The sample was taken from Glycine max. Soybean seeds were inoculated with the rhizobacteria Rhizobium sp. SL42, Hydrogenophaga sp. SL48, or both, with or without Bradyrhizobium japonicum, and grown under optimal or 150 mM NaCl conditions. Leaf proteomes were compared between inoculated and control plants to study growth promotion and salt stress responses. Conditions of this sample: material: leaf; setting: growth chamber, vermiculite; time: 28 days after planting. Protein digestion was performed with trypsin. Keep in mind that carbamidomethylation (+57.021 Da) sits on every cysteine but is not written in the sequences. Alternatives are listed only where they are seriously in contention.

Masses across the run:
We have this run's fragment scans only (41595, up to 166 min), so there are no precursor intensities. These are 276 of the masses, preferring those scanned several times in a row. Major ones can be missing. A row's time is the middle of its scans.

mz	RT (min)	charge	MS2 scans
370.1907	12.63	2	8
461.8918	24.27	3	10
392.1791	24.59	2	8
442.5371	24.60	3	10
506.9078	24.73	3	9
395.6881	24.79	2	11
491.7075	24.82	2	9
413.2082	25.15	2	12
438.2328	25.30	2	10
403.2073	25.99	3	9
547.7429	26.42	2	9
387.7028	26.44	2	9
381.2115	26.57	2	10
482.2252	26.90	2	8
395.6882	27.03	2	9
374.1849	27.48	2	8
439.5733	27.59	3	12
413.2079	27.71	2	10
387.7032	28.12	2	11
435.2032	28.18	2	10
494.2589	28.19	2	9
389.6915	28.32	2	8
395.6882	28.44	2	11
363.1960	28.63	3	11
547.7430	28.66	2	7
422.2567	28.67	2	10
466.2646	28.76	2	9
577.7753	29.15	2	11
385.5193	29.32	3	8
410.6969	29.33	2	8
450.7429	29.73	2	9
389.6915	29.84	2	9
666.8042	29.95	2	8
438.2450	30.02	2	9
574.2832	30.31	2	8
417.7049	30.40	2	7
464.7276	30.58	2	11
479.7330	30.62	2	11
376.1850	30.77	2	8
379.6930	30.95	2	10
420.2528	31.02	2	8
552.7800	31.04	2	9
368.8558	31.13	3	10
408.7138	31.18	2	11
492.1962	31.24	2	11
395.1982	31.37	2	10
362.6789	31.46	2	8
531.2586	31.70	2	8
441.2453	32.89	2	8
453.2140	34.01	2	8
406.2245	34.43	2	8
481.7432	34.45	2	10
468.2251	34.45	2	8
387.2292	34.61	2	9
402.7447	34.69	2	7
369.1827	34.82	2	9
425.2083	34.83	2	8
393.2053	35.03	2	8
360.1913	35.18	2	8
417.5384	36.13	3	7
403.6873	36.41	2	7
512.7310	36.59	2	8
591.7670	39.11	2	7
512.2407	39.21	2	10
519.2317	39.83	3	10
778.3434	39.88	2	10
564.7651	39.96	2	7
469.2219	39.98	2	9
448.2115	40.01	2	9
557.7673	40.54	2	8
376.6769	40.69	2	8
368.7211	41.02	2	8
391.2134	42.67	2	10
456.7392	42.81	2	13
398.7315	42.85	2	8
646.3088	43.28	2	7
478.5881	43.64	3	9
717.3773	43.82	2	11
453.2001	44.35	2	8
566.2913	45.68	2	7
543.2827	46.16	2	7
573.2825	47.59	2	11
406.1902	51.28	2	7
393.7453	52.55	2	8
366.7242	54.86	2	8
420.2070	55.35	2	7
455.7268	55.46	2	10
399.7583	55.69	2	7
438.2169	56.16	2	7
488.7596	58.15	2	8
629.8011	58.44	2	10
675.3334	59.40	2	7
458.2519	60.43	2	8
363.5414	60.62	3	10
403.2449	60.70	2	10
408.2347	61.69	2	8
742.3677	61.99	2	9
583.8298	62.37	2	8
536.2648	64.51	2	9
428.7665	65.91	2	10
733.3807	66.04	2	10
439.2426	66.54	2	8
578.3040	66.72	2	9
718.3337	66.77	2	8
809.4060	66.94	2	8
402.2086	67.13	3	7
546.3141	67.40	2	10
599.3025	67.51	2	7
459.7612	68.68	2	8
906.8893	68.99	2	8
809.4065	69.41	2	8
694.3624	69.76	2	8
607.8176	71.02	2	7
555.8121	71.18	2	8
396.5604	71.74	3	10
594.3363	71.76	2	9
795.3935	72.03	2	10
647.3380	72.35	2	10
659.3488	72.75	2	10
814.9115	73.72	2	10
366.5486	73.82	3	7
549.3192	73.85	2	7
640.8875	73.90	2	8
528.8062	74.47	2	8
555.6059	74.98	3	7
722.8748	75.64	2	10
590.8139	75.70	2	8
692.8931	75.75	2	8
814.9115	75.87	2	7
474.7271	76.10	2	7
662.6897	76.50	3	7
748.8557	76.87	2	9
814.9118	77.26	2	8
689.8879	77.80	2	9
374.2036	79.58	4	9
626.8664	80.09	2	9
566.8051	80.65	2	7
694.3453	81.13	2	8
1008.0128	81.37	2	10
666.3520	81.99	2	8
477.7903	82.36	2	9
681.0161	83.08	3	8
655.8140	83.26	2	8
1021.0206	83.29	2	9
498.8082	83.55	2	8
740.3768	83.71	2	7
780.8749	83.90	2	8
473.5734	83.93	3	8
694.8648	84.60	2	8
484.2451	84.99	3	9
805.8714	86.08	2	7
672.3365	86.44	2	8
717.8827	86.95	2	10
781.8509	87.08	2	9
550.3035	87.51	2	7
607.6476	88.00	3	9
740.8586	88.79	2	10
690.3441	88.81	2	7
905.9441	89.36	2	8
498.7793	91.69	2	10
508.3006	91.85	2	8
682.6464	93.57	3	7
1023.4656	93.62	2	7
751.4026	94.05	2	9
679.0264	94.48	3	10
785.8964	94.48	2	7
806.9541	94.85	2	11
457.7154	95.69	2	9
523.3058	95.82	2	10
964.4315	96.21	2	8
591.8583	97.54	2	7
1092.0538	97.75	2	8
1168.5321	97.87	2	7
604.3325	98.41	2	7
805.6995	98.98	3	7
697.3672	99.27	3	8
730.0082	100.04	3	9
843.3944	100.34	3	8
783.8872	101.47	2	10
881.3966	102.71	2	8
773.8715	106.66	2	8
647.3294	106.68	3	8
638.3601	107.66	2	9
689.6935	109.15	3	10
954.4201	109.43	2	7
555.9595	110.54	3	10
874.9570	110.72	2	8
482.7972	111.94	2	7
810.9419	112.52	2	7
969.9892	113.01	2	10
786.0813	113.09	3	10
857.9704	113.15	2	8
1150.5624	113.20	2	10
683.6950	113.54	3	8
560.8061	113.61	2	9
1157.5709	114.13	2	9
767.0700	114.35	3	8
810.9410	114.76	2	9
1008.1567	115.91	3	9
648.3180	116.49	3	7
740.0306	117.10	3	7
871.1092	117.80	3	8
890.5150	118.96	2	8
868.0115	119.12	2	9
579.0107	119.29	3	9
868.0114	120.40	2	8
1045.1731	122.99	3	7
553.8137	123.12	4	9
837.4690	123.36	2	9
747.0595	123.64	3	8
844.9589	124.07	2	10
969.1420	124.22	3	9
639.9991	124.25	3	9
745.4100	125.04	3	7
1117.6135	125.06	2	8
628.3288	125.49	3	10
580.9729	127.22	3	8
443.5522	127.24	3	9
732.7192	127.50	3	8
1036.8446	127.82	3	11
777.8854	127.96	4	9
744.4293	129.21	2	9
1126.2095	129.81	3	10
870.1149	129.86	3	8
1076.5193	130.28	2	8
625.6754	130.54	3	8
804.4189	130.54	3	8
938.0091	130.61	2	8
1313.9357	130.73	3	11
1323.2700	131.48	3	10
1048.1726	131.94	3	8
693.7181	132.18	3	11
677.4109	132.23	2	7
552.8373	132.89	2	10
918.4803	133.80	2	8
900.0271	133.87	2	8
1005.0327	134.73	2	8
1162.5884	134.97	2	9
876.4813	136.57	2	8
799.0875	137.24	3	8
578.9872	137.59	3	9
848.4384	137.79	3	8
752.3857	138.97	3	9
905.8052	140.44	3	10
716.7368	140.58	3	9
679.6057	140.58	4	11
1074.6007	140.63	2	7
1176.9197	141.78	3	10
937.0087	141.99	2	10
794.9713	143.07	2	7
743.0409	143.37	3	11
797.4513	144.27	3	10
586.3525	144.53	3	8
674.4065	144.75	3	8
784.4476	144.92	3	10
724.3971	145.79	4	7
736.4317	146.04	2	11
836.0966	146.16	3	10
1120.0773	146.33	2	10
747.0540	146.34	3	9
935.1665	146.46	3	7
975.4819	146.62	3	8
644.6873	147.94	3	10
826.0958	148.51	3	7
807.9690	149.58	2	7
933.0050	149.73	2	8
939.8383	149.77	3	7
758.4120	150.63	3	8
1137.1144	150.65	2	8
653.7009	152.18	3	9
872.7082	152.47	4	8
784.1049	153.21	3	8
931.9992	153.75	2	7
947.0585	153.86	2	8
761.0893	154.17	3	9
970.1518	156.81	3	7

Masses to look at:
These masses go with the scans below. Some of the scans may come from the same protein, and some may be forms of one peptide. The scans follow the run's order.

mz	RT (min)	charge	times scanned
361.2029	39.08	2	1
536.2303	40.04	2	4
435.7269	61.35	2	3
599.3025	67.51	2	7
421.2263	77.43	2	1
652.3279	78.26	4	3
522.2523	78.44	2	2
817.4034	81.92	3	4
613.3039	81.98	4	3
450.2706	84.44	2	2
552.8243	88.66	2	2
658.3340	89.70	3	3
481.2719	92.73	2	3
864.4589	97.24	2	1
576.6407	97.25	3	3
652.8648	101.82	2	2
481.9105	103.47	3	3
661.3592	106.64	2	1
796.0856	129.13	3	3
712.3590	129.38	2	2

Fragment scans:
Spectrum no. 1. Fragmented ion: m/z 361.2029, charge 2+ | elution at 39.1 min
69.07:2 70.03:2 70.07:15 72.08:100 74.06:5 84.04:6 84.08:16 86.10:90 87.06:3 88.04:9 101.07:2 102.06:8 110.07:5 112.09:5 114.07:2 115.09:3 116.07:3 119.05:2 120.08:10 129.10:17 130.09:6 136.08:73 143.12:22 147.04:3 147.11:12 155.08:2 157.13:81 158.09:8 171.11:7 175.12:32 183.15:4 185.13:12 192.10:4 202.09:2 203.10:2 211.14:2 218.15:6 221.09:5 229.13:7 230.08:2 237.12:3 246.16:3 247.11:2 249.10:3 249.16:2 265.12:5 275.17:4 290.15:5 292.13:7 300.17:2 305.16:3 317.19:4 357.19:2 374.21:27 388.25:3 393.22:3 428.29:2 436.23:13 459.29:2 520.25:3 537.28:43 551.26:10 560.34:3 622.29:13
Rank 1: AIYGAAR (almost certain)
From: Acid beta-fructofuranosidase (LOC100799487, I1MUX8)
What each peak is: immonium L/I = 86.10; immonium R-17 = 112.09; immonium Y = 136.08; a2 = 157.13; y1-17 = 158.09; y1 = 175.12; b2 = 185.13; YG internal = 221.09; y2-17 = 229.13; y2 = 246.16; YGA internal = 292.13; y3-17 = 300.17; y3 = 317.19; y4-17 = 357.19; y4 = 374.21; y5-17 = 520.25; y5 = 537.28

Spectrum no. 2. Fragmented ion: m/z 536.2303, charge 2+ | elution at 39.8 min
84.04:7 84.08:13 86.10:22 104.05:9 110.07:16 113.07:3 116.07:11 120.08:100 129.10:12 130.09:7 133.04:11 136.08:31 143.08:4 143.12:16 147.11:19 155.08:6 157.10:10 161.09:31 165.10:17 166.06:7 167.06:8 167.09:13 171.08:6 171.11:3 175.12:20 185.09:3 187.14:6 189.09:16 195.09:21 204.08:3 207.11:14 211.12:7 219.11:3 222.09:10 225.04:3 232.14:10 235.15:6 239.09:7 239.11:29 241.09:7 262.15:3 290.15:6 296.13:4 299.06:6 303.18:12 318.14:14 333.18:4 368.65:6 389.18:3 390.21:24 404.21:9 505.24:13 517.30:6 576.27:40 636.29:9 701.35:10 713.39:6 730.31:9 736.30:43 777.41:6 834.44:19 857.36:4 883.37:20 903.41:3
Rank 1: TSFCADQSR (almost certain)
From: Acid beta-fructofuranosidase (LOC100799487, I1MUX8)
What each peak is: immonium Q-17 = 84.04; immonium F = 120.08; immonium C(cam) = 133.04; a2 = 161.09; b2-18 = 171.08; y1 = 175.12; b2 = 189.09; y2 = 262.15; b3-18 = 318.14; y6^2+ = 368.65; y3 = 390.21; y4 = 505.24; y5 = 576.27; y6 = 736.30; y7 = 883.37

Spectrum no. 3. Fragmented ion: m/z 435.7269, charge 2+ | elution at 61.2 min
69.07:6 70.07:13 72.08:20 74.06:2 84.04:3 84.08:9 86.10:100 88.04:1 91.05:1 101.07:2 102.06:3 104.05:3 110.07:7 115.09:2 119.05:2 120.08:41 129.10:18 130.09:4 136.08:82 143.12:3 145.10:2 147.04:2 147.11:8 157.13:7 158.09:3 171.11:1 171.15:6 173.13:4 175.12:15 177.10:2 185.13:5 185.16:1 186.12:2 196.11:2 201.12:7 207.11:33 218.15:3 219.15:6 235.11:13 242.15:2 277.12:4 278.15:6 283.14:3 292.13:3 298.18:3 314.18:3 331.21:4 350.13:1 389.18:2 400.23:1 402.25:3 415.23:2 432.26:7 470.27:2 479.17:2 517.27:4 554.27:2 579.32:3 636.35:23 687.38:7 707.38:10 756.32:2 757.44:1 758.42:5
Rank 1: YAGFTGVR (almost certain)
From: Aminotransferase class I/classII large domain-containing protein (LOC100801405, I1KL89)
What each peak is: immonium V = 72.08; immonium T = 74.06; immonium F = 120.08; immonium Y = 136.08; y1-17 = 158.09; y1 = 175.12; a2 = 207.11; b2 = 235.11; b3 = 292.13; y3-17 = 314.18; y3 = 331.21; y4-17 = 415.23; y4 = 432.26; y5 = 579.32; y6 = 636.35; y7 = 707.38

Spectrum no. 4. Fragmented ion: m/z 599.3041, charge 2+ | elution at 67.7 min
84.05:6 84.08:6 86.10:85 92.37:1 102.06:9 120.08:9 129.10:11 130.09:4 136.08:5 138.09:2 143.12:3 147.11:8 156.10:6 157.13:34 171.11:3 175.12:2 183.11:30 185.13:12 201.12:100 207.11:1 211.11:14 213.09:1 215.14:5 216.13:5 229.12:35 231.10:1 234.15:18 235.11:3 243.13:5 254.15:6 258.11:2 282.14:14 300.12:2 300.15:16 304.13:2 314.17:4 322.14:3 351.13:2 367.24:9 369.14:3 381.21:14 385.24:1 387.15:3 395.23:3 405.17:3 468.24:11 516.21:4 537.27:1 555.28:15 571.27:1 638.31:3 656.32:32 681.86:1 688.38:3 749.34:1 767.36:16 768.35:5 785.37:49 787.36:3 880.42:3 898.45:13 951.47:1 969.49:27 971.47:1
Rank 1: EVAIETSSFSK (almost certain)
From: Aminotransferase class I/classII large domain-containing protein (LOC100801405, I1KL89)
What each peak is: immonium E-18 = 84.05; immonium K-17 = 84.08; immonium L/I = 86.10; a1 = 102.06; immonium F = 120.08; y1-18 = 129.10; y1-17 = 130.09; VA-28 internal = 143.12; y1 = 147.11; AI-28 internal = 157.13; VA internal = 171.11; AI internal = 185.13; a2 = 201.12; SF-28 internal = 207.11; b2-18 = 211.11; ET-18 internal = 213.09; IE-28 internal = 215.14; y2-18 = 216.13; b2 = 229.12; ET internal = 231.10; y2 = 234.15; SF internal = 235.11; IE internal = 243.13; b3-18 = 282.14; b3 = 300.15; SSF-18 internal = 304.13; AIE internal = 314.17; SSF internal = 322.14; y3 = 381.21; b4-18 = 395.23; y4 = 468.24; y5-18 = 537.27; y5 = 555.28; y6-18 = 638.31; y6 = 656.32; y7-18 = 767.36; y7 = 785.37; y8 = 898.45; y9 = 969.49

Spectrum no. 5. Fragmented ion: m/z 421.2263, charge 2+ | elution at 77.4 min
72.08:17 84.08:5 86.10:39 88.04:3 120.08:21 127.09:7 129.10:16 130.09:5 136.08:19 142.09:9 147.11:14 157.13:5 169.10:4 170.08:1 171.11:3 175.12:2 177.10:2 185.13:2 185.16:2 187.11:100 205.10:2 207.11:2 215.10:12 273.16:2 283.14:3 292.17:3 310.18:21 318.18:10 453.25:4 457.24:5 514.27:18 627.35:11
Rank 1: DVIGFYK (almost certain)
From: Aminotransferase class I/classII large domain-containing protein (LOC100801405, I1KL89)
What each peak is: immonium V = 72.08; immonium K-17 = 84.08; immonium L/I = 86.10; a1 = 88.04; immonium F = 120.08; y1-18 = 129.10; y1-17 = 130.09; immonium Y = 136.08; y1 = 147.11; IG internal = 171.11; GF-28 internal = 177.10; a2 = 187.11; GF internal = 205.10; b2 = 215.10; y2-18 = 292.17; y2 = 310.18; IGF internal = 318.18; y3 = 457.24; y4 = 514.27; y5 = 627.35

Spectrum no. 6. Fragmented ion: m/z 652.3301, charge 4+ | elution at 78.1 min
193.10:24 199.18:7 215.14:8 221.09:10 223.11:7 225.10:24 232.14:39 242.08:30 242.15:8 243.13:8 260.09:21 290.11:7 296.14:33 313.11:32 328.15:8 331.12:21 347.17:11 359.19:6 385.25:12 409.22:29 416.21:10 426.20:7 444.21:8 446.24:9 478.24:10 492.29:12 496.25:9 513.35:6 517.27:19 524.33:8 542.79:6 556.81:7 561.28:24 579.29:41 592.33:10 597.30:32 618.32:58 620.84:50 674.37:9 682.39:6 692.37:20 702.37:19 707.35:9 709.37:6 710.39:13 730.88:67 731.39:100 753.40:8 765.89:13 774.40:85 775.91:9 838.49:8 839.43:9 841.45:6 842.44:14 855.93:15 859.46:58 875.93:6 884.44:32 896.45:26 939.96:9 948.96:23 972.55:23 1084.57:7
Rank 1: SHALSTIEGYSGYGAEQGEKPLRR (almost certain)
From: Aminotransferase class I/classII large domain-containing protein (LOC100801405, I1KL89)
What each peak is: GY-28 internal = 193.10; TI internal = 215.14; GY internal = 221.09; b2 = 225.10; IE internal = 243.13; b3 = 296.14; b4 = 409.22; b5-18 = 478.24; y8^2+ = 492.29; b5 = 496.25; y4-17 = 524.33; y9^2+ = 556.81; b6-18 = 579.29; y10^2+ = 592.33; b6 = 597.30; y11^2+ = 620.84; a7 = 682.39; b7-18 = 692.37; y12^2+ = 702.37; b7 = 710.39; y13^2+ = 730.88; y14-17^2+ = 765.89; y14^2+ = 774.40; y7-17 = 838.49; b8 = 839.43; y15^2+ = 855.93; y16-17^2+ = 875.93; y16^2+ = 884.44; b9 = 896.45; y17-18^2+ = 939.96; y17^2+ = 948.96
Likely also present: DGSALQLTAVDGR, charge 2, m/z 651.83; its peaks: y2 = 232.14; b3 = 260.09; b4 = 331.12; y3 = 347.17; b5 = 444.21; y4 = 446.24; y5 = 517.27; y6 = 618.32; y8 = 859.46; y9 = 972.55

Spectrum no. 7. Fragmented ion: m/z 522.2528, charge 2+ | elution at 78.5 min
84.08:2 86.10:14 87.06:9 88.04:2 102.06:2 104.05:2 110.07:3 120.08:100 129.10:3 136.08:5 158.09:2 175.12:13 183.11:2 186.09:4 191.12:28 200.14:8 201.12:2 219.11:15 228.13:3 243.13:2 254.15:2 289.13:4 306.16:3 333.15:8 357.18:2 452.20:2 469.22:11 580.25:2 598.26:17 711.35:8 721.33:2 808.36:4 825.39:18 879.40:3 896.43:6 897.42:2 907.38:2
Rank 1: FANIEYMR (almost certain)
From: Aminotransferase class I/classII large domain-containing protein (LOC100801405, I1KL89)
What each peak is: immonium L/I = 86.10; immonium N = 87.06; immonium E = 102.06; immonium M = 104.05; immonium F = 120.08; immonium Y = 136.08; y1-17 = 158.09; y1 = 175.12; AN internal = 186.09; a2 = 191.12; NI-28 internal = 200.14; b2 = 219.11; NI internal = 228.13; IE internal = 243.13; y2-17 = 289.13; y2 = 306.16; b3 = 333.15; NIE internal = 357.18; y3-17 = 452.20; y3 = 469.22; y4-18 = 580.25; y4 = 598.26; y5 = 711.35; y6-17 = 808.36; y6 = 825.39; y7-17 = 879.40; y7 = 896.43

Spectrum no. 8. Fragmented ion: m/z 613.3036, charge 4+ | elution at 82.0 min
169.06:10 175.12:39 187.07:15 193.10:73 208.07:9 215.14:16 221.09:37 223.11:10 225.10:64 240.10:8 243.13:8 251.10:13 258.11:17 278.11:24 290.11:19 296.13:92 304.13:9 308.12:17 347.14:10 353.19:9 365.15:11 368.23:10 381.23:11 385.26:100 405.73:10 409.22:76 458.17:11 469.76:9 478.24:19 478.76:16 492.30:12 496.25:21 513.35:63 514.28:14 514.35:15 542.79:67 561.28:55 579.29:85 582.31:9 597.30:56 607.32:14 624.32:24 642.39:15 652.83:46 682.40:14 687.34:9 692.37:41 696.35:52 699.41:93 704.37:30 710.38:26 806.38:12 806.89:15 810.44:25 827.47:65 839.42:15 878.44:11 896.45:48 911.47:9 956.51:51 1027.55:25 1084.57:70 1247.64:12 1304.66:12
Compared with scan 6, the neutral mass is about 156.11 Da lighter. The peaks in common include that scan's b2, b3, b4, b5, b6, b7, b8 and b9. Moved by the same mass, divided by the ion's charge: scan 6's y9^2+ to 478.76 (y8^2+ here), y10^2+ to 514.28 (y9^2+ here), y11^2+ to 542.79 (y10^2+ here), y12^2+ to 624.32 (y11^2+ here), y13^2+ to 652.83 (y12^2+ here).
Rank 1: SHALSTIEGYSGYGAEQGEKPLR (almost certain)
From: Aminotransferase class I/classII large domain-containing protein (LOC100801405, I1KL89)
What each peak is: EG-18 internal = 169.06; y1 = 175.12; EG internal = 187.07; GY-28 internal = 193.10; TI internal = 215.14; GY internal = 221.09; YS-28 internal = 223.11; b2 = 225.10; EQ-18 internal = 240.10; IE internal = 243.13; YS internal = 251.10; EQ internal = 258.11; GYG internal = 278.11; GYS-18 internal = 290.11; b3 = 296.13; GYS internal = 308.12; GYSG internal = 365.15; y3-17 = 368.23; a4 = 381.23; y3 = 385.26; y7-17^2+ = 405.73; b4 = 409.22; y8-18^2+ = 469.76; b5-18 = 478.24; y8^2+ = 478.76; b5 = 496.25; y4 = 513.35; y9^2+ = 514.28; y10^2+ = 542.79; b6-18 = 579.29; b6 = 597.30; y11^2+ = 624.32; y5 = 642.39; y12^2+ = 652.83; y13-18^2+ = 687.34; b7-18 = 692.37; y13^2+ = 696.35; y6 = 699.41; b7 = 710.38; y15^2+ = 806.38; y15^2+ iso1 = 806.89; y7-17 = 810.44; y7 = 827.47; b8 = 839.42; b9-18 = 878.44; b9 = 896.45; y8 = 956.51; y9 = 1027.55; y10 = 1084.57; y11 = 1247.64; y12 = 1304.66

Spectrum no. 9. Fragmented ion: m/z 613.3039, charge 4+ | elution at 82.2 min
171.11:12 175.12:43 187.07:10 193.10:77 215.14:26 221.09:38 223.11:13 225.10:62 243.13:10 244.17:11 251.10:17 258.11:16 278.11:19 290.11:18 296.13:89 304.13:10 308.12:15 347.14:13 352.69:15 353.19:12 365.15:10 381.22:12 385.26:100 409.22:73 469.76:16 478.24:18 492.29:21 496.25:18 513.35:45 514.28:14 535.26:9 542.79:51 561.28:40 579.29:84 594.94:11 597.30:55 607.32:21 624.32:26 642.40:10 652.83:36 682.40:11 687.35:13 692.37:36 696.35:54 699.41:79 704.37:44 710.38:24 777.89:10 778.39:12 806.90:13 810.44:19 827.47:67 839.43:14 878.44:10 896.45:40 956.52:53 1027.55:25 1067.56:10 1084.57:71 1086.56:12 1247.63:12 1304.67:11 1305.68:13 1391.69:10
Same precursor as scan 8 and at about the same time. Recurring here: that scan's y9^2+, y10, y10^2+, y11, y11^2+, y12, y12^2+ and y13^2+.
Rank 1: SHALSTIEGYSGYGAEQGEKPLR (almost certain)
From: Aminotransferase class I/classII large domain-containing protein (LOC100801405, I1KL89)
What each peak is: y1 = 175.12; EG internal = 187.07; GY-28 internal = 193.10; TI internal = 215.14; GY internal = 221.09; YS-28 internal = 223.11; b2 = 225.10; IE internal = 243.13; YS internal = 251.10; EQ internal = 258.11; GYG internal = 278.11; GYS-18 internal = 290.11; b3 = 296.13; GYS internal = 308.12; GYSG internal = 365.15; a4 = 381.22; y3 = 385.26; b4 = 409.22; y8-18^2+ = 469.76; b5-18 = 478.24; b5 = 496.25; y4 = 513.35; y9^2+ = 514.28; y10^2+ = 542.79; b6-18 = 579.29; b6 = 597.30; y11^2+ = 624.32; y5 = 642.40; y12^2+ = 652.83; y6-17 = 682.40; y13-18^2+ = 687.35; b7-18 = 692.37; y13^2+ = 696.35; y6 = 699.41; b7 = 710.38; y14^2+ = 777.89; y14^2+ iso1 = 778.39; y7-17 = 810.44; y7 = 827.47; b8 = 839.43; b9-18 = 878.44; b9 = 896.45; y8 = 956.52; y9 = 1027.55; y10-17 = 1067.56; y10 = 1084.57; y11 = 1247.63; y12 = 1304.67; y12 iso1 = 1305.68; y13 = 1391.69

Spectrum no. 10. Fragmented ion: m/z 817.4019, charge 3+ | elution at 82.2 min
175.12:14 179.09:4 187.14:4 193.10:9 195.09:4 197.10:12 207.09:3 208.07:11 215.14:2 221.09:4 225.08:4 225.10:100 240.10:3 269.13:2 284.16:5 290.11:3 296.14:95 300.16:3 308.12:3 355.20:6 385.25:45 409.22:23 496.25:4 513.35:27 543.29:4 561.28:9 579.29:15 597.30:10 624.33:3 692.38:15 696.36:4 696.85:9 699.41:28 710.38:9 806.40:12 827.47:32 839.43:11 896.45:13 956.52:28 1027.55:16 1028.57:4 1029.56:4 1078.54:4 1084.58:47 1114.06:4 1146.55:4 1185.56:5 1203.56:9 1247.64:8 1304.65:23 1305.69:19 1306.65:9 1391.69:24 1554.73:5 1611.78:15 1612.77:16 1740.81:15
Same neutral mass as scan 8, in a different charge state and at about the same time. The peaks in common include that scan's y7, y8, y9, y10, y11, y11^2+, y12 and y15^2+.
Rank 1: SHALSTIEGYSGYGAEQGEKPLR (almost certain)
From: Aminotransferase class I/classII large domain-containing protein (LOC100801405, I1KL89)
What each peak is: y1 = 175.12; TI-28 internal = 187.14; GY-28 internal = 193.10; a2 = 197.10; b2-18 = 207.09; TI internal = 215.14; GY internal = 221.09; b2 = 225.10; GYS-18 internal = 290.11; b3 = 296.14; IEG internal = 300.16; GYS internal = 308.12; EKP internal = 355.20; y3 = 385.25; b4 = 409.22; b5 = 496.25; y4 = 513.35; b6-18 = 579.29; b6 = 597.30; y11^2+ = 624.33; b7-18 = 692.38; y6 = 699.41; b7 = 710.38; y15^2+ = 806.40; y7 = 827.47; b8 = 839.43; b9 = 896.45; y8 = 956.52; y9 = 1027.55; y10 = 1084.58; b11 = 1146.55; b12-18 = 1185.56; b12 = 1203.56; y11 = 1247.64; y12 = 1304.65; y13 = 1391.69; y15 = 1611.78; y16 = 1740.81

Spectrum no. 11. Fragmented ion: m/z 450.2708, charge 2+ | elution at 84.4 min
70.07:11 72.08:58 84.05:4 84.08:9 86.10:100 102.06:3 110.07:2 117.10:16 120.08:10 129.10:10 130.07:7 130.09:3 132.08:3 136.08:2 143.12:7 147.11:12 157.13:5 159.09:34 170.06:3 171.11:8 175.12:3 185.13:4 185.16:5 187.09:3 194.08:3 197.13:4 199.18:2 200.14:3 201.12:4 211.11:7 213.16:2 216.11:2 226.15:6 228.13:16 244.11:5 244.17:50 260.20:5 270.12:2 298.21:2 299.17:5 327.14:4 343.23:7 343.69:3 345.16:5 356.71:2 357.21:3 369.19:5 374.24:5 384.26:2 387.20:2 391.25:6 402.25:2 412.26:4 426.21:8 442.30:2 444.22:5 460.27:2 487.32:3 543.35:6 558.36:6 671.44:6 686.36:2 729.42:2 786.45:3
Rank 1: LGWTVVPK (almost certain)
From: Aminotransferase class I/classII large domain-containing protein (LOC100801405, I1KL89)
What each peak is: immonium P = 70.07; immonium V = 72.08; immonium K-17 = 84.08; immonium L/I = 86.10; y1-18 = 129.10; y1-17 = 130.09; a2 = 143.12; y1 = 147.11; immonium W = 159.09; b2 = 171.11; VP internal = 197.13; TV internal = 201.12; GW-28 internal = 216.11; y2-18 = 226.15; GW internal = 244.11; y2 = 244.17; GWT-18 internal = 327.14; y3 = 343.23; GWT internal = 345.16; y6-17^2+ = 356.71; WTV-18 internal = 369.19; WTV internal = 387.20; y4 = 442.30; GWTV internal = 444.22; y5 = 543.35; y6 = 729.42; y7 = 786.45

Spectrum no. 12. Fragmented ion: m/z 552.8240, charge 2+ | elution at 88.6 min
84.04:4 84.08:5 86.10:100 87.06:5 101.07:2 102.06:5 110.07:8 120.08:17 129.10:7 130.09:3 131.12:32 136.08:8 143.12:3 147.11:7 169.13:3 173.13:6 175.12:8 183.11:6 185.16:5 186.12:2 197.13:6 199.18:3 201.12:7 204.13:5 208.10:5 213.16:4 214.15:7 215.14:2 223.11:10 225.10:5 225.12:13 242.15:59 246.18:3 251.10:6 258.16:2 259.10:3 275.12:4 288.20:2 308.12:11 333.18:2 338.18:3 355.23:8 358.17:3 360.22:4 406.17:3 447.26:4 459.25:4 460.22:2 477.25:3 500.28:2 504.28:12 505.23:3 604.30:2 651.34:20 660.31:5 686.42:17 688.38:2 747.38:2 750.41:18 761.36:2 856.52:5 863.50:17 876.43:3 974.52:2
Rank 1: LQIVFGSNVK (almost certain)
From: Aminotransferase class I/classII large domain-containing protein (LOC100801405, I1KL89)
What each peak is: immonium Q-17 = 84.04; immonium K-17 = 84.08; immonium L/I = 86.10; immonium N = 87.06; immonium Q = 101.07; immonium F = 120.08; y1-18 = 129.10; y1-17 = 130.09; y1 = 147.11; IV-28 internal = 185.16; IV internal = 213.16; a2 = 214.15; b2-17 = 225.12; b2 = 242.15; y2 = 246.18; GSN internal = 259.10; b3 = 355.23; GSNV internal = 358.17; y3 = 360.22; FGSN internal = 406.17; y4 = 447.26; y5 = 504.28; y6 = 651.34; y7 = 750.41; y8 = 863.50

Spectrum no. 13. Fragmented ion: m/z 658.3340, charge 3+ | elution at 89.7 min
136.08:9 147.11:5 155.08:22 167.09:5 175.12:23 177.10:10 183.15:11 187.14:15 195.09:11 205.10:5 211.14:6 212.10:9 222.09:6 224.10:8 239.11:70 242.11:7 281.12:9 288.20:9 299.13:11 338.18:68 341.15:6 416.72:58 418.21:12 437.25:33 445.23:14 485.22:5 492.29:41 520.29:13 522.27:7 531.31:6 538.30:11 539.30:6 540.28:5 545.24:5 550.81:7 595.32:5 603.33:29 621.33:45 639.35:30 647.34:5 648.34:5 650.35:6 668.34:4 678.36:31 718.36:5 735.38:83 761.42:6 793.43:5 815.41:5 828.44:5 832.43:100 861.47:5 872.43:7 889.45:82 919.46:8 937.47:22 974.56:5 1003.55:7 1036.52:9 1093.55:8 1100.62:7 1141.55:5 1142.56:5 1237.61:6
Rank 1: THVVTTPGSGFGPGGEGFIR (almost certain)
From: Aminotransferase class I/classII large domain-containing protein (LOC100801405, I1KL89)
What each peak is: PG internal = 155.08; y1 = 175.12; GF-28 internal = 177.10; GF internal = 205.10; GPG internal = 212.10; PGS-18 internal = 224.10; b2 = 239.11; PGS internal = 242.11; y2 = 288.20; PGSG internal = 299.13; b3 = 338.18; PGGE internal = 341.15; y8^2+ = 416.72; b4 = 437.25; y9^2+ = 445.23; y4 = 492.29; b5-18 = 520.29; b5 = 538.30; y5-18 = 603.33; y5 = 621.33; b6 = 639.35; y6 = 678.36; y7 = 735.38; b8 = 793.43; y8 = 832.43; y9-17 = 872.43; y9 = 889.45; b10-18 = 919.46; b10 = 937.47; y10 = 1036.52; y11 = 1093.55; b12 = 1141.55; b12 iso1 = 1142.56

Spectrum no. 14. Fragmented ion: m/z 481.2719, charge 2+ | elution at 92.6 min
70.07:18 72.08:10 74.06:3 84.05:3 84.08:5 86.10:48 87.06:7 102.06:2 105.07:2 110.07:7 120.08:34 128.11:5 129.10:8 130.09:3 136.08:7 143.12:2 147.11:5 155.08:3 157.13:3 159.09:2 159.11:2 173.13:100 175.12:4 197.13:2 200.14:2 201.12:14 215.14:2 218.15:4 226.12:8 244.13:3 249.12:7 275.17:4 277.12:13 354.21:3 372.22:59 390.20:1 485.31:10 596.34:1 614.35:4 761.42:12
Rank 1: SIFEIPGAK (almost certain)
From: Aminotransferase class I/classII large domain-containing protein (LOC100801405, I1KL89)
What each peak is: immonium P = 70.07; immonium E-18 = 84.05; immonium K-17 = 84.08; immonium L/I = 86.10; immonium E = 102.06; immonium F = 120.08; y1-18 = 129.10; y1-17 = 130.09; y1 = 147.11; PG internal = 155.08; a2 = 173.13; y2-18 = 200.14; b2 = 201.12; y2 = 218.15; PGA internal = 226.12; FE-28 internal = 249.12; y3 = 275.17; FE internal = 277.12; y4-18 = 354.21; y4 = 372.22; IFE internal = 390.20; y5 = 485.31; y6-18 = 596.34; y6 = 614.35; y7 = 761.42

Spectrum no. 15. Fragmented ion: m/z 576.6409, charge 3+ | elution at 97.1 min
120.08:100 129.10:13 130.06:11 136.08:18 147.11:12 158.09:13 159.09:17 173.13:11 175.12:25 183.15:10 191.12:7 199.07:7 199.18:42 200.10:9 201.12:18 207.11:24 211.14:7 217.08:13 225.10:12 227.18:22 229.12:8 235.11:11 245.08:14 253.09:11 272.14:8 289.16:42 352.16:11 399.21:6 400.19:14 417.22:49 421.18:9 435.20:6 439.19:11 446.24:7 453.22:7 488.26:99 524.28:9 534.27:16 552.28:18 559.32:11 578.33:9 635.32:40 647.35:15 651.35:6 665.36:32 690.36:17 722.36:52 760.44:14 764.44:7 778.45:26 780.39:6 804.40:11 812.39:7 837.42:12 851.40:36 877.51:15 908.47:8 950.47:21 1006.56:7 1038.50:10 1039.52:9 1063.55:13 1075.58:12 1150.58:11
Rank 1: ILVDHSIVESFAQGGR (almost certain)
From: Acid beta-fructofuranosidase (LOC100799487, I1MUX8)
What each peak is: immonium F = 120.08; y1-17 = 158.09; SI-28 internal = 173.13; y1 = 175.12; ES-18 internal = 199.07; a2 = 199.18; AQ internal = 200.10; SI internal = 201.12; SF-28 internal = 207.11; ES internal = 217.08; HS internal = 225.10; b2 = 227.18; VE internal = 229.12; SF internal = 235.11; DH internal = 253.09; y3-17 = 272.14; y3 = 289.16; VDH internal = 352.16; y4-18 = 399.21; y4-17 = 400.19; y4 = 417.22; VDHS internal = 439.19; y5 = 488.26; b5 = 578.33; y6 = 635.32; b6-18 = 647.35; b6 = 665.36; y7 = 722.36; b7-18 = 760.44; b7 = 778.45; y8 = 851.40; b8 = 877.51; y9 = 950.47; b9 = 1006.56; y10 = 1063.55; b10-18 = 1075.58; y11 = 1150.58

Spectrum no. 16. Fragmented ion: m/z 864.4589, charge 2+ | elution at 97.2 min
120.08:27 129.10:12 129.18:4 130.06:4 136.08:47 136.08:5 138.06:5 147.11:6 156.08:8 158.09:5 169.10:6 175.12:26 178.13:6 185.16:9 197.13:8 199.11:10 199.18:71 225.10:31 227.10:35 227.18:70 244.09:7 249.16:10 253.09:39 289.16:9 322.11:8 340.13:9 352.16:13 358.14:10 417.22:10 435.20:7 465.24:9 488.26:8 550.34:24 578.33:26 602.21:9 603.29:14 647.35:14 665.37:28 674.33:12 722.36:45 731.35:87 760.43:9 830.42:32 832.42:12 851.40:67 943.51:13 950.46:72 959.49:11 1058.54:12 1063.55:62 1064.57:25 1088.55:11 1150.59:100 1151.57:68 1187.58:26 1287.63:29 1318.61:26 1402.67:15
Same neutral mass as scan 15, in a different charge state and at about the same time. The peaks in common include scan 15's y3, y4, y5, y7, y8, y9, y10 and y11.
Rank 1: ILVDHSIVESFAQGGR (almost certain)
From: Acid beta-fructofuranosidase (LOC100799487, I1MUX8)
What each peak is: immonium F = 120.08; y1-17 = 158.09; y1 = 175.12; a2 = 199.18; HS internal = 225.10; b2 = 227.18; DH internal = 253.09; y3 = 289.16; DHS-18 internal = 322.11; DHS internal = 340.13; VDH internal = 352.16; y4 = 417.22; LVDH internal = 465.24; y5 = 488.26; a5 = 550.34; b5 = 578.33; b6-18 = 647.35; b6 = 665.37; y7 = 722.36; b7-18 = 760.43; y8 = 851.40; y9 = 950.46; y10 = 1063.55; y11 = 1150.59; y12 = 1287.63; y13 = 1402.67

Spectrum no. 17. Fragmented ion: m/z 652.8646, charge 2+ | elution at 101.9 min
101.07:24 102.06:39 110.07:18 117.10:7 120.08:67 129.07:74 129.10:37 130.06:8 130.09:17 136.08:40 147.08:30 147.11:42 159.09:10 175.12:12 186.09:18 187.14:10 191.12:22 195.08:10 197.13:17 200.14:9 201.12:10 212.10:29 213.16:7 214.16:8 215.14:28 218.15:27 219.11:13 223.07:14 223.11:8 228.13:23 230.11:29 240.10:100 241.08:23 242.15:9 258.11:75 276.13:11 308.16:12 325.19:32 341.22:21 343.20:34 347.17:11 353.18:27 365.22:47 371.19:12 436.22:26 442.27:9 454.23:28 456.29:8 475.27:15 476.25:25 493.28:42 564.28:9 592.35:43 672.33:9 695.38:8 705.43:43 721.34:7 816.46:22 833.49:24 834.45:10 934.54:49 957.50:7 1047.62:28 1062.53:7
Rank 1: EQLTQLVQFAK (almost certain)
From: Aminotransferase class I/classII large domain-containing protein (LOC100801405, I1KL89)
What each peak is: immonium Q = 101.07; a1 = 102.06; immonium F = 120.08; y1-18 = 129.10; y1-17 = 130.09; y1 = 147.11; LT-28 internal = 187.14; FA-28 internal = 191.12; LT-18 internal = 197.13; y2-18 = 200.14; y2-17 = 201.12; LV internal = 213.16; QL-28 internal = 214.16; LT internal = 215.14; y2 = 218.15; FA internal = 219.11; VQ internal = 228.13; a2 = 230.11; b2-18 = 240.10; b2-17 = 241.08; QL internal = 242.15; b2 = 258.11; QF internal = 276.13; QLV internal = 341.22; a3 = 343.20; QFA internal = 347.17; b3-18 = 353.18; y3 = 365.22; b3 = 371.19; TQLV internal = 442.27; b4-18 = 454.23; LTQL internal = 456.29; y4-18 = 475.27; y4-17 = 476.25; y4 = 493.28; y5 = 592.35; b6-18 = 695.38; y6 = 705.43; y7-17 = 816.46; y7 = 833.49; y8 = 934.54; y9 = 1047.62

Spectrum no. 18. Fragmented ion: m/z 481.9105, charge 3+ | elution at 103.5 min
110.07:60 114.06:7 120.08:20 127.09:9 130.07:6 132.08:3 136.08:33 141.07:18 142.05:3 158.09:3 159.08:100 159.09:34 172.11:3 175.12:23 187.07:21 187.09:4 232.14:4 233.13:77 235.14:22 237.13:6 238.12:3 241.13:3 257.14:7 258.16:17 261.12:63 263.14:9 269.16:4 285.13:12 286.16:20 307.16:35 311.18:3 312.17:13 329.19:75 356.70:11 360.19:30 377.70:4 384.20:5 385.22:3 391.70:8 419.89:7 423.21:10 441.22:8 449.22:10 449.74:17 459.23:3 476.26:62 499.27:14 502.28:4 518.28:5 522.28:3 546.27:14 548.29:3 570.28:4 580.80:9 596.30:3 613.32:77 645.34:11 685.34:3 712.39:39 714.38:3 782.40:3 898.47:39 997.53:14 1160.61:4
Rank 1: DAPYVWVHFPGR (almost certain)
From: Aminotransferase class I/classII large domain-containing protein (LOC100801405, I1KL89)
What each peak is: immonium H = 110.07; immonium F = 120.08; immonium Y = 136.08; y1-17 = 158.09; a2 = 159.08; immonium W = 159.09; y1 = 175.12; b2 = 187.07; y2 = 232.14; PY-28 internal = 233.13; YV-28 internal = 235.14; VH internal = 237.13; HF-28 internal = 257.14; VW-28 internal = 258.16; PY internal = 261.12; YV internal = 263.14; HF internal = 285.13; VW internal = 286.16; y5^2+ = 307.16; y3-18 = 311.18; y3-17 = 312.17; y3 = 329.19; y6^2+ = 356.70; PYV internal = 360.19; VHF internal = 384.20; y10^3+ = 419.89; WVH internal = 423.21; y7-17^2+ = 441.22; YVW internal = 449.22; y7^2+ = 449.74; y4-17 = 459.23; y4 = 476.26; y8^2+ = 499.27; VWVH internal = 522.28; PYVW internal = 546.27; YVWV internal = 548.29; WVHF internal = 570.28; y9^2+ = 580.80; y5-17 = 596.30; y5 = 613.32; PYVWV internal = 645.34; y6 = 712.39; PYVWVH internal = 782.40; y7 = 898.47; y8 = 997.53; y9 = 1160.61

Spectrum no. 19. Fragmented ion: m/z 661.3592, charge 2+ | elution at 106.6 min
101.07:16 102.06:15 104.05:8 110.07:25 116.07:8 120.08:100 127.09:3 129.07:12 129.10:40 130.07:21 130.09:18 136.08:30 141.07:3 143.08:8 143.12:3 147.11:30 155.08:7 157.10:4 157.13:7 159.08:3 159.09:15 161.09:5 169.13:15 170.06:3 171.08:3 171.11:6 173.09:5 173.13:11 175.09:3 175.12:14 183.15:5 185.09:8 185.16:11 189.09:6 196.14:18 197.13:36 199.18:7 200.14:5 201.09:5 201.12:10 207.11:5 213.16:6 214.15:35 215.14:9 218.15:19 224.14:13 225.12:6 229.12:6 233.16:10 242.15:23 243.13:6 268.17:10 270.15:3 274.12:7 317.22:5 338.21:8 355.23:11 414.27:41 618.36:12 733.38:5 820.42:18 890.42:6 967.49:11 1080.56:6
Rank 1: QLLFSDGFPVAK (almost certain)
From: Aminotransferase class I/classII large domain-containing protein (LOC100801405, I1KL89)
What each peak is: a1 = 101.07; immonium F = 120.08; y1-18 = 129.10; y1-17 = 130.09; VA-28 internal = 143.12; y1 = 147.11; PV-28 internal = 169.13; VA internal = 171.11; PV internal = 197.13; y2-18 = 200.14; y2-17 = 201.12; a2 = 214.15; y2 = 218.15; b2-18 = 224.14; b2-17 = 225.12; b2 = 242.15; PVA internal = 268.17; y3 = 317.22; b3-17 = 338.21; b3 = 355.23; y4 = 414.27; y6 = 618.36; y7 = 733.38; y8 = 820.42; y9 = 967.49

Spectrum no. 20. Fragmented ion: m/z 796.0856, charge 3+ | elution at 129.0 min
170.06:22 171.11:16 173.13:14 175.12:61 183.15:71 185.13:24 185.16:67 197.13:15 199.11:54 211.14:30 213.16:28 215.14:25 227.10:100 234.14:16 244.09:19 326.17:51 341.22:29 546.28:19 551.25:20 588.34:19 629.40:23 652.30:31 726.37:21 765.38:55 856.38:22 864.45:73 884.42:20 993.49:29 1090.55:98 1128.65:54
Rank 1: VISLGIGDTTEPIPEVITDAMSK (highly likely)
From: Aminotransferase class I/classII large domain-containing protein (LOC100801405, I1KL89)
What each peak is: a2 = 185.16; b2 = 213.16; y2 = 234.14; PEV internal = 326.17; LGIG internal = 341.22; y5 = 551.25; y6 = 652.30; y7 = 765.38; y8 = 864.45; y9 = 993.49; y10 = 1090.55

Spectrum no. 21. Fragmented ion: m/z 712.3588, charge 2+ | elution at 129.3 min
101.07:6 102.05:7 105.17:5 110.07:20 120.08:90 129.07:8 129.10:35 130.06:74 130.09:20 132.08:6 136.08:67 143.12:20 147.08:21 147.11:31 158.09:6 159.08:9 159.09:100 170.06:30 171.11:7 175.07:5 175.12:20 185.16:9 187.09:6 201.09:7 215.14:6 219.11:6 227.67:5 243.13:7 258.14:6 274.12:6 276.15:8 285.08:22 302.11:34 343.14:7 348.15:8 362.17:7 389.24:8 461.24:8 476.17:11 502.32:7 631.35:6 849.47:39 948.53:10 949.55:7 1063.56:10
Rank 1: SSWDVFAEILEK (almost certain)
From: Aminotransferase class I/classII large domain-containing protein (LOC100801405, I1KL89)
What each peak is: immonium E = 102.05; immonium F = 120.08; y1-18 = 129.10; y1-17 = 130.09; a2 = 147.08; y1 = 147.11; immonium W = 159.09; b2 = 175.07; AE internal = 201.09; EI-28 internal = 215.14; FA internal = 219.11; EI internal = 243.13; y2-18 = 258.14; y2 = 276.15; WD internal = 302.11; b3-18 = 343.14; FAE internal = 348.15; DVF internal = 362.17; y3 = 389.24; FAEI internal = 461.24; b4 = 476.17; y4 = 502.32; y7 = 849.47; y8 = 948.53; y9 = 1063.56

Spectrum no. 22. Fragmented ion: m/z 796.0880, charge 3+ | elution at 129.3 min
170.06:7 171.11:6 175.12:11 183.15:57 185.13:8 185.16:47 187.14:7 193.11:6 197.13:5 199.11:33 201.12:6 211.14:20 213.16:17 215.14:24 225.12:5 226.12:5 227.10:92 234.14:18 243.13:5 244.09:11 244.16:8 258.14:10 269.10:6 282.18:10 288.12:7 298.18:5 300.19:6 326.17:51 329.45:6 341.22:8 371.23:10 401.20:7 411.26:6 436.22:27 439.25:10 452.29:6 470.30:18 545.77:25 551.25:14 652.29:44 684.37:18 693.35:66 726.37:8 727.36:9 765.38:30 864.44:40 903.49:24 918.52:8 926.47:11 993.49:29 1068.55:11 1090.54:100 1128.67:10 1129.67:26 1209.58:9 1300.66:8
The same precursor as scan 20 and at about the same time. The peaks in common include that scan's b2, y2, y5, y6, y7, y8, y9 and y10.
Rank 1: VISLGIGDTTEPIPEVITDAMSK (almost certain)
From: Aminotransferase class I/classII large domain-containing protein (LOC100801405, I1KL89)
What each peak is: LG internal = 171.11; PI-28 internal = 183.15; a2 = 185.16; IT-28 internal = 187.14; IT-18 internal = 197.13; EP-28 internal = 199.11; IS internal = 201.12; PI internal = 211.14; b2 = 213.16; IT internal = 215.14; EP internal = 227.10; y2 = 234.14; SLG internal = 258.14; b3-18 = 282.18; TDA internal = 288.12; b3 = 300.19; PEV internal = 326.17; LGIG internal = 341.22; ISLG internal = 371.23; ITDA internal = 401.20; y4 = 436.22; IPEV internal = 439.25; b5-18 = 452.29; b5 = 470.30; y10^2+ = 545.77; y5 = 551.25; y6 = 652.29; y7 = 765.38; y8 = 864.44; y9 = 993.49; b11-18 = 1068.55; y10 = 1090.54

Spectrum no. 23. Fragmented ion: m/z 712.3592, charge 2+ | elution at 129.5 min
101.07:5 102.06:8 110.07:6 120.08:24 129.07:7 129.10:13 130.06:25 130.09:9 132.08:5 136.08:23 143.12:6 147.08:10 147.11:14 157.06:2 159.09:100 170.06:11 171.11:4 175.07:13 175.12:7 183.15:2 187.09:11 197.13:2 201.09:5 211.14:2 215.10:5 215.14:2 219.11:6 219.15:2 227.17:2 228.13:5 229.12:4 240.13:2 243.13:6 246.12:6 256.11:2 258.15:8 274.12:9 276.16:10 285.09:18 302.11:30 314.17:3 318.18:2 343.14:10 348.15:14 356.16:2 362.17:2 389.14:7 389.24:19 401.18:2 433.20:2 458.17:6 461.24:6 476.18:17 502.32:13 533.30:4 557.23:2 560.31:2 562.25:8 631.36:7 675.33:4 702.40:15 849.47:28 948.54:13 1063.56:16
The same precursor as scan 21 and at about the same time. Recurring here: that scan's b4, y1, y2, y3, y4, y7, y8 and y9.
Rank 1: SSWDVFAEILEK (almost certain)
From: Aminotransferase class I/classII large domain-containing protein (LOC100801405, I1KL89)
What each peak is: immonium E = 102.06; immonium F = 120.08; y1-18 = 129.10; y1-17 = 130.09; a2 = 147.08; y1 = 147.11; b2-18 = 157.06; immonium W = 159.09; b2 = 175.07; AE internal = 201.09; DV internal = 215.10; EI-28 internal = 215.14; FA internal = 219.11; IL internal = 227.17; EI internal = 243.13; SW-28 internal = 246.12; SW-18 internal = 256.11; y2-18 = 258.15; SW internal = 274.12; y2 = 276.16; WD internal = 302.11; AEI internal = 314.17; VFA internal = 318.18; b3-18 = 343.14; FAE internal = 348.15; DVF internal = 362.17; SWD internal = 389.14; y3 = 389.24; WDV internal = 401.18; b4-18 = 458.17; FAEI internal = 461.24; b4 = 476.18; y4 = 502.32; b5-18 = 557.23; y5 = 631.36; y6 = 702.40; y7 = 849.47; y8 = 948.54; y9 = 1063.56

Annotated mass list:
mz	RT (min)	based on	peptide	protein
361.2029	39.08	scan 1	AIYGAAR	Acid beta-fructofuranosidase (I1MUX8)
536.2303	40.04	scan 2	TSFCADQSR	Acid beta-fructofuranosidase (I1MUX8)
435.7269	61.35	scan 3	YAGFTGVR	Aminotransferase class I/classII large domain-containing protein (I1KL89)
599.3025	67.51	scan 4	EVAIETSSFSK	Aminotransferase class I/classII large domain-containing protein (I1KL89)
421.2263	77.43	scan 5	DVIGFYK	Aminotransferase class I/classII large domain-containing protein (I1KL89)
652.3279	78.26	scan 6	SHALSTIEGYSGYGAEQGEKPLRR	Aminotransferase class I/classII large domain-containing protein (I1KL89)
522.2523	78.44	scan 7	FANIEYMR	Aminotransferase class I/classII large domain-containing protein (I1KL89)
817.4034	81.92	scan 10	SHALSTIEGYSGYGAEQGEKPLR	Aminotransferase class I/classII large domain-containing protein (I1KL89)
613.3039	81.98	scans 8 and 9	SHALSTIEGYSGYGAEQGEKPLR	Aminotransferase class I/classII large domain-containing protein (I1KL89)
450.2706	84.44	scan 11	LGWTVVPK	Aminotransferase class I/classII large domain-containing protein (I1KL89)
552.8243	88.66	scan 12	LQIVFGSNVK	Aminotransferase class I/classII large domain-containing protein (I1KL89)
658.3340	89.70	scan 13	THVVTTPGSGFGPGGEGFIR	Aminotransferase class I/classII large domain-containing protein (I1KL89)
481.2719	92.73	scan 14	SIFEIPGAK	Aminotransferase class I/classII large domain-containing protein (I1KL89)
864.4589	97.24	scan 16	ILVDHSIVESFAQGGR	Acid beta-fructofuranosidase (I1MUX8)
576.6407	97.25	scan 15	ILVDHSIVESFAQGGR	Acid beta-fructofuranosidase (I1MUX8)
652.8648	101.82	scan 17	EQLTQLVQFAK	Aminotransferase class I/classII large domain-containing protein (I1KL89)
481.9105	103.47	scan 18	DAPYVWVHFPGR	Aminotransferase class I/classII large domain-containing protein (I1KL89)
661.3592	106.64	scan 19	QLLFSDGFPVAK	Aminotransferase class I/classII large domain-containing protein (I1KL89)
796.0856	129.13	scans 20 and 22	VISLGIGDTTEPIPEVITDAMSK	Aminotransferase class I/classII large domain-containing protein (I1KL89)
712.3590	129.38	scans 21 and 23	SSWDVFAEILEK	Aminotransferase class I/classII large domain-containing protein (I1KL89)

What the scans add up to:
- Scans 1, 2, 15 and 16: 3 peptides of Acid beta-fructofuranosidase (LOC100799487, I1MUX8). These scans cover residues 541-549, 577-592 and 604-610 of its 645 residues.
- Scans 3, 4, 5, 6, 7, 8, 9, 10, 11, 12, 13, 14, 17, 18, 19, 20, 21, 22 and 23: 15 peptides of Aminotransferase class I/classII large domain-containing protein (LOC100801405, I1KL89). These scans cover residues 90-112, 114-137, 167-176, 207-214, 250-260, 283-330, 365-371 and 393-436 of its 458 residues.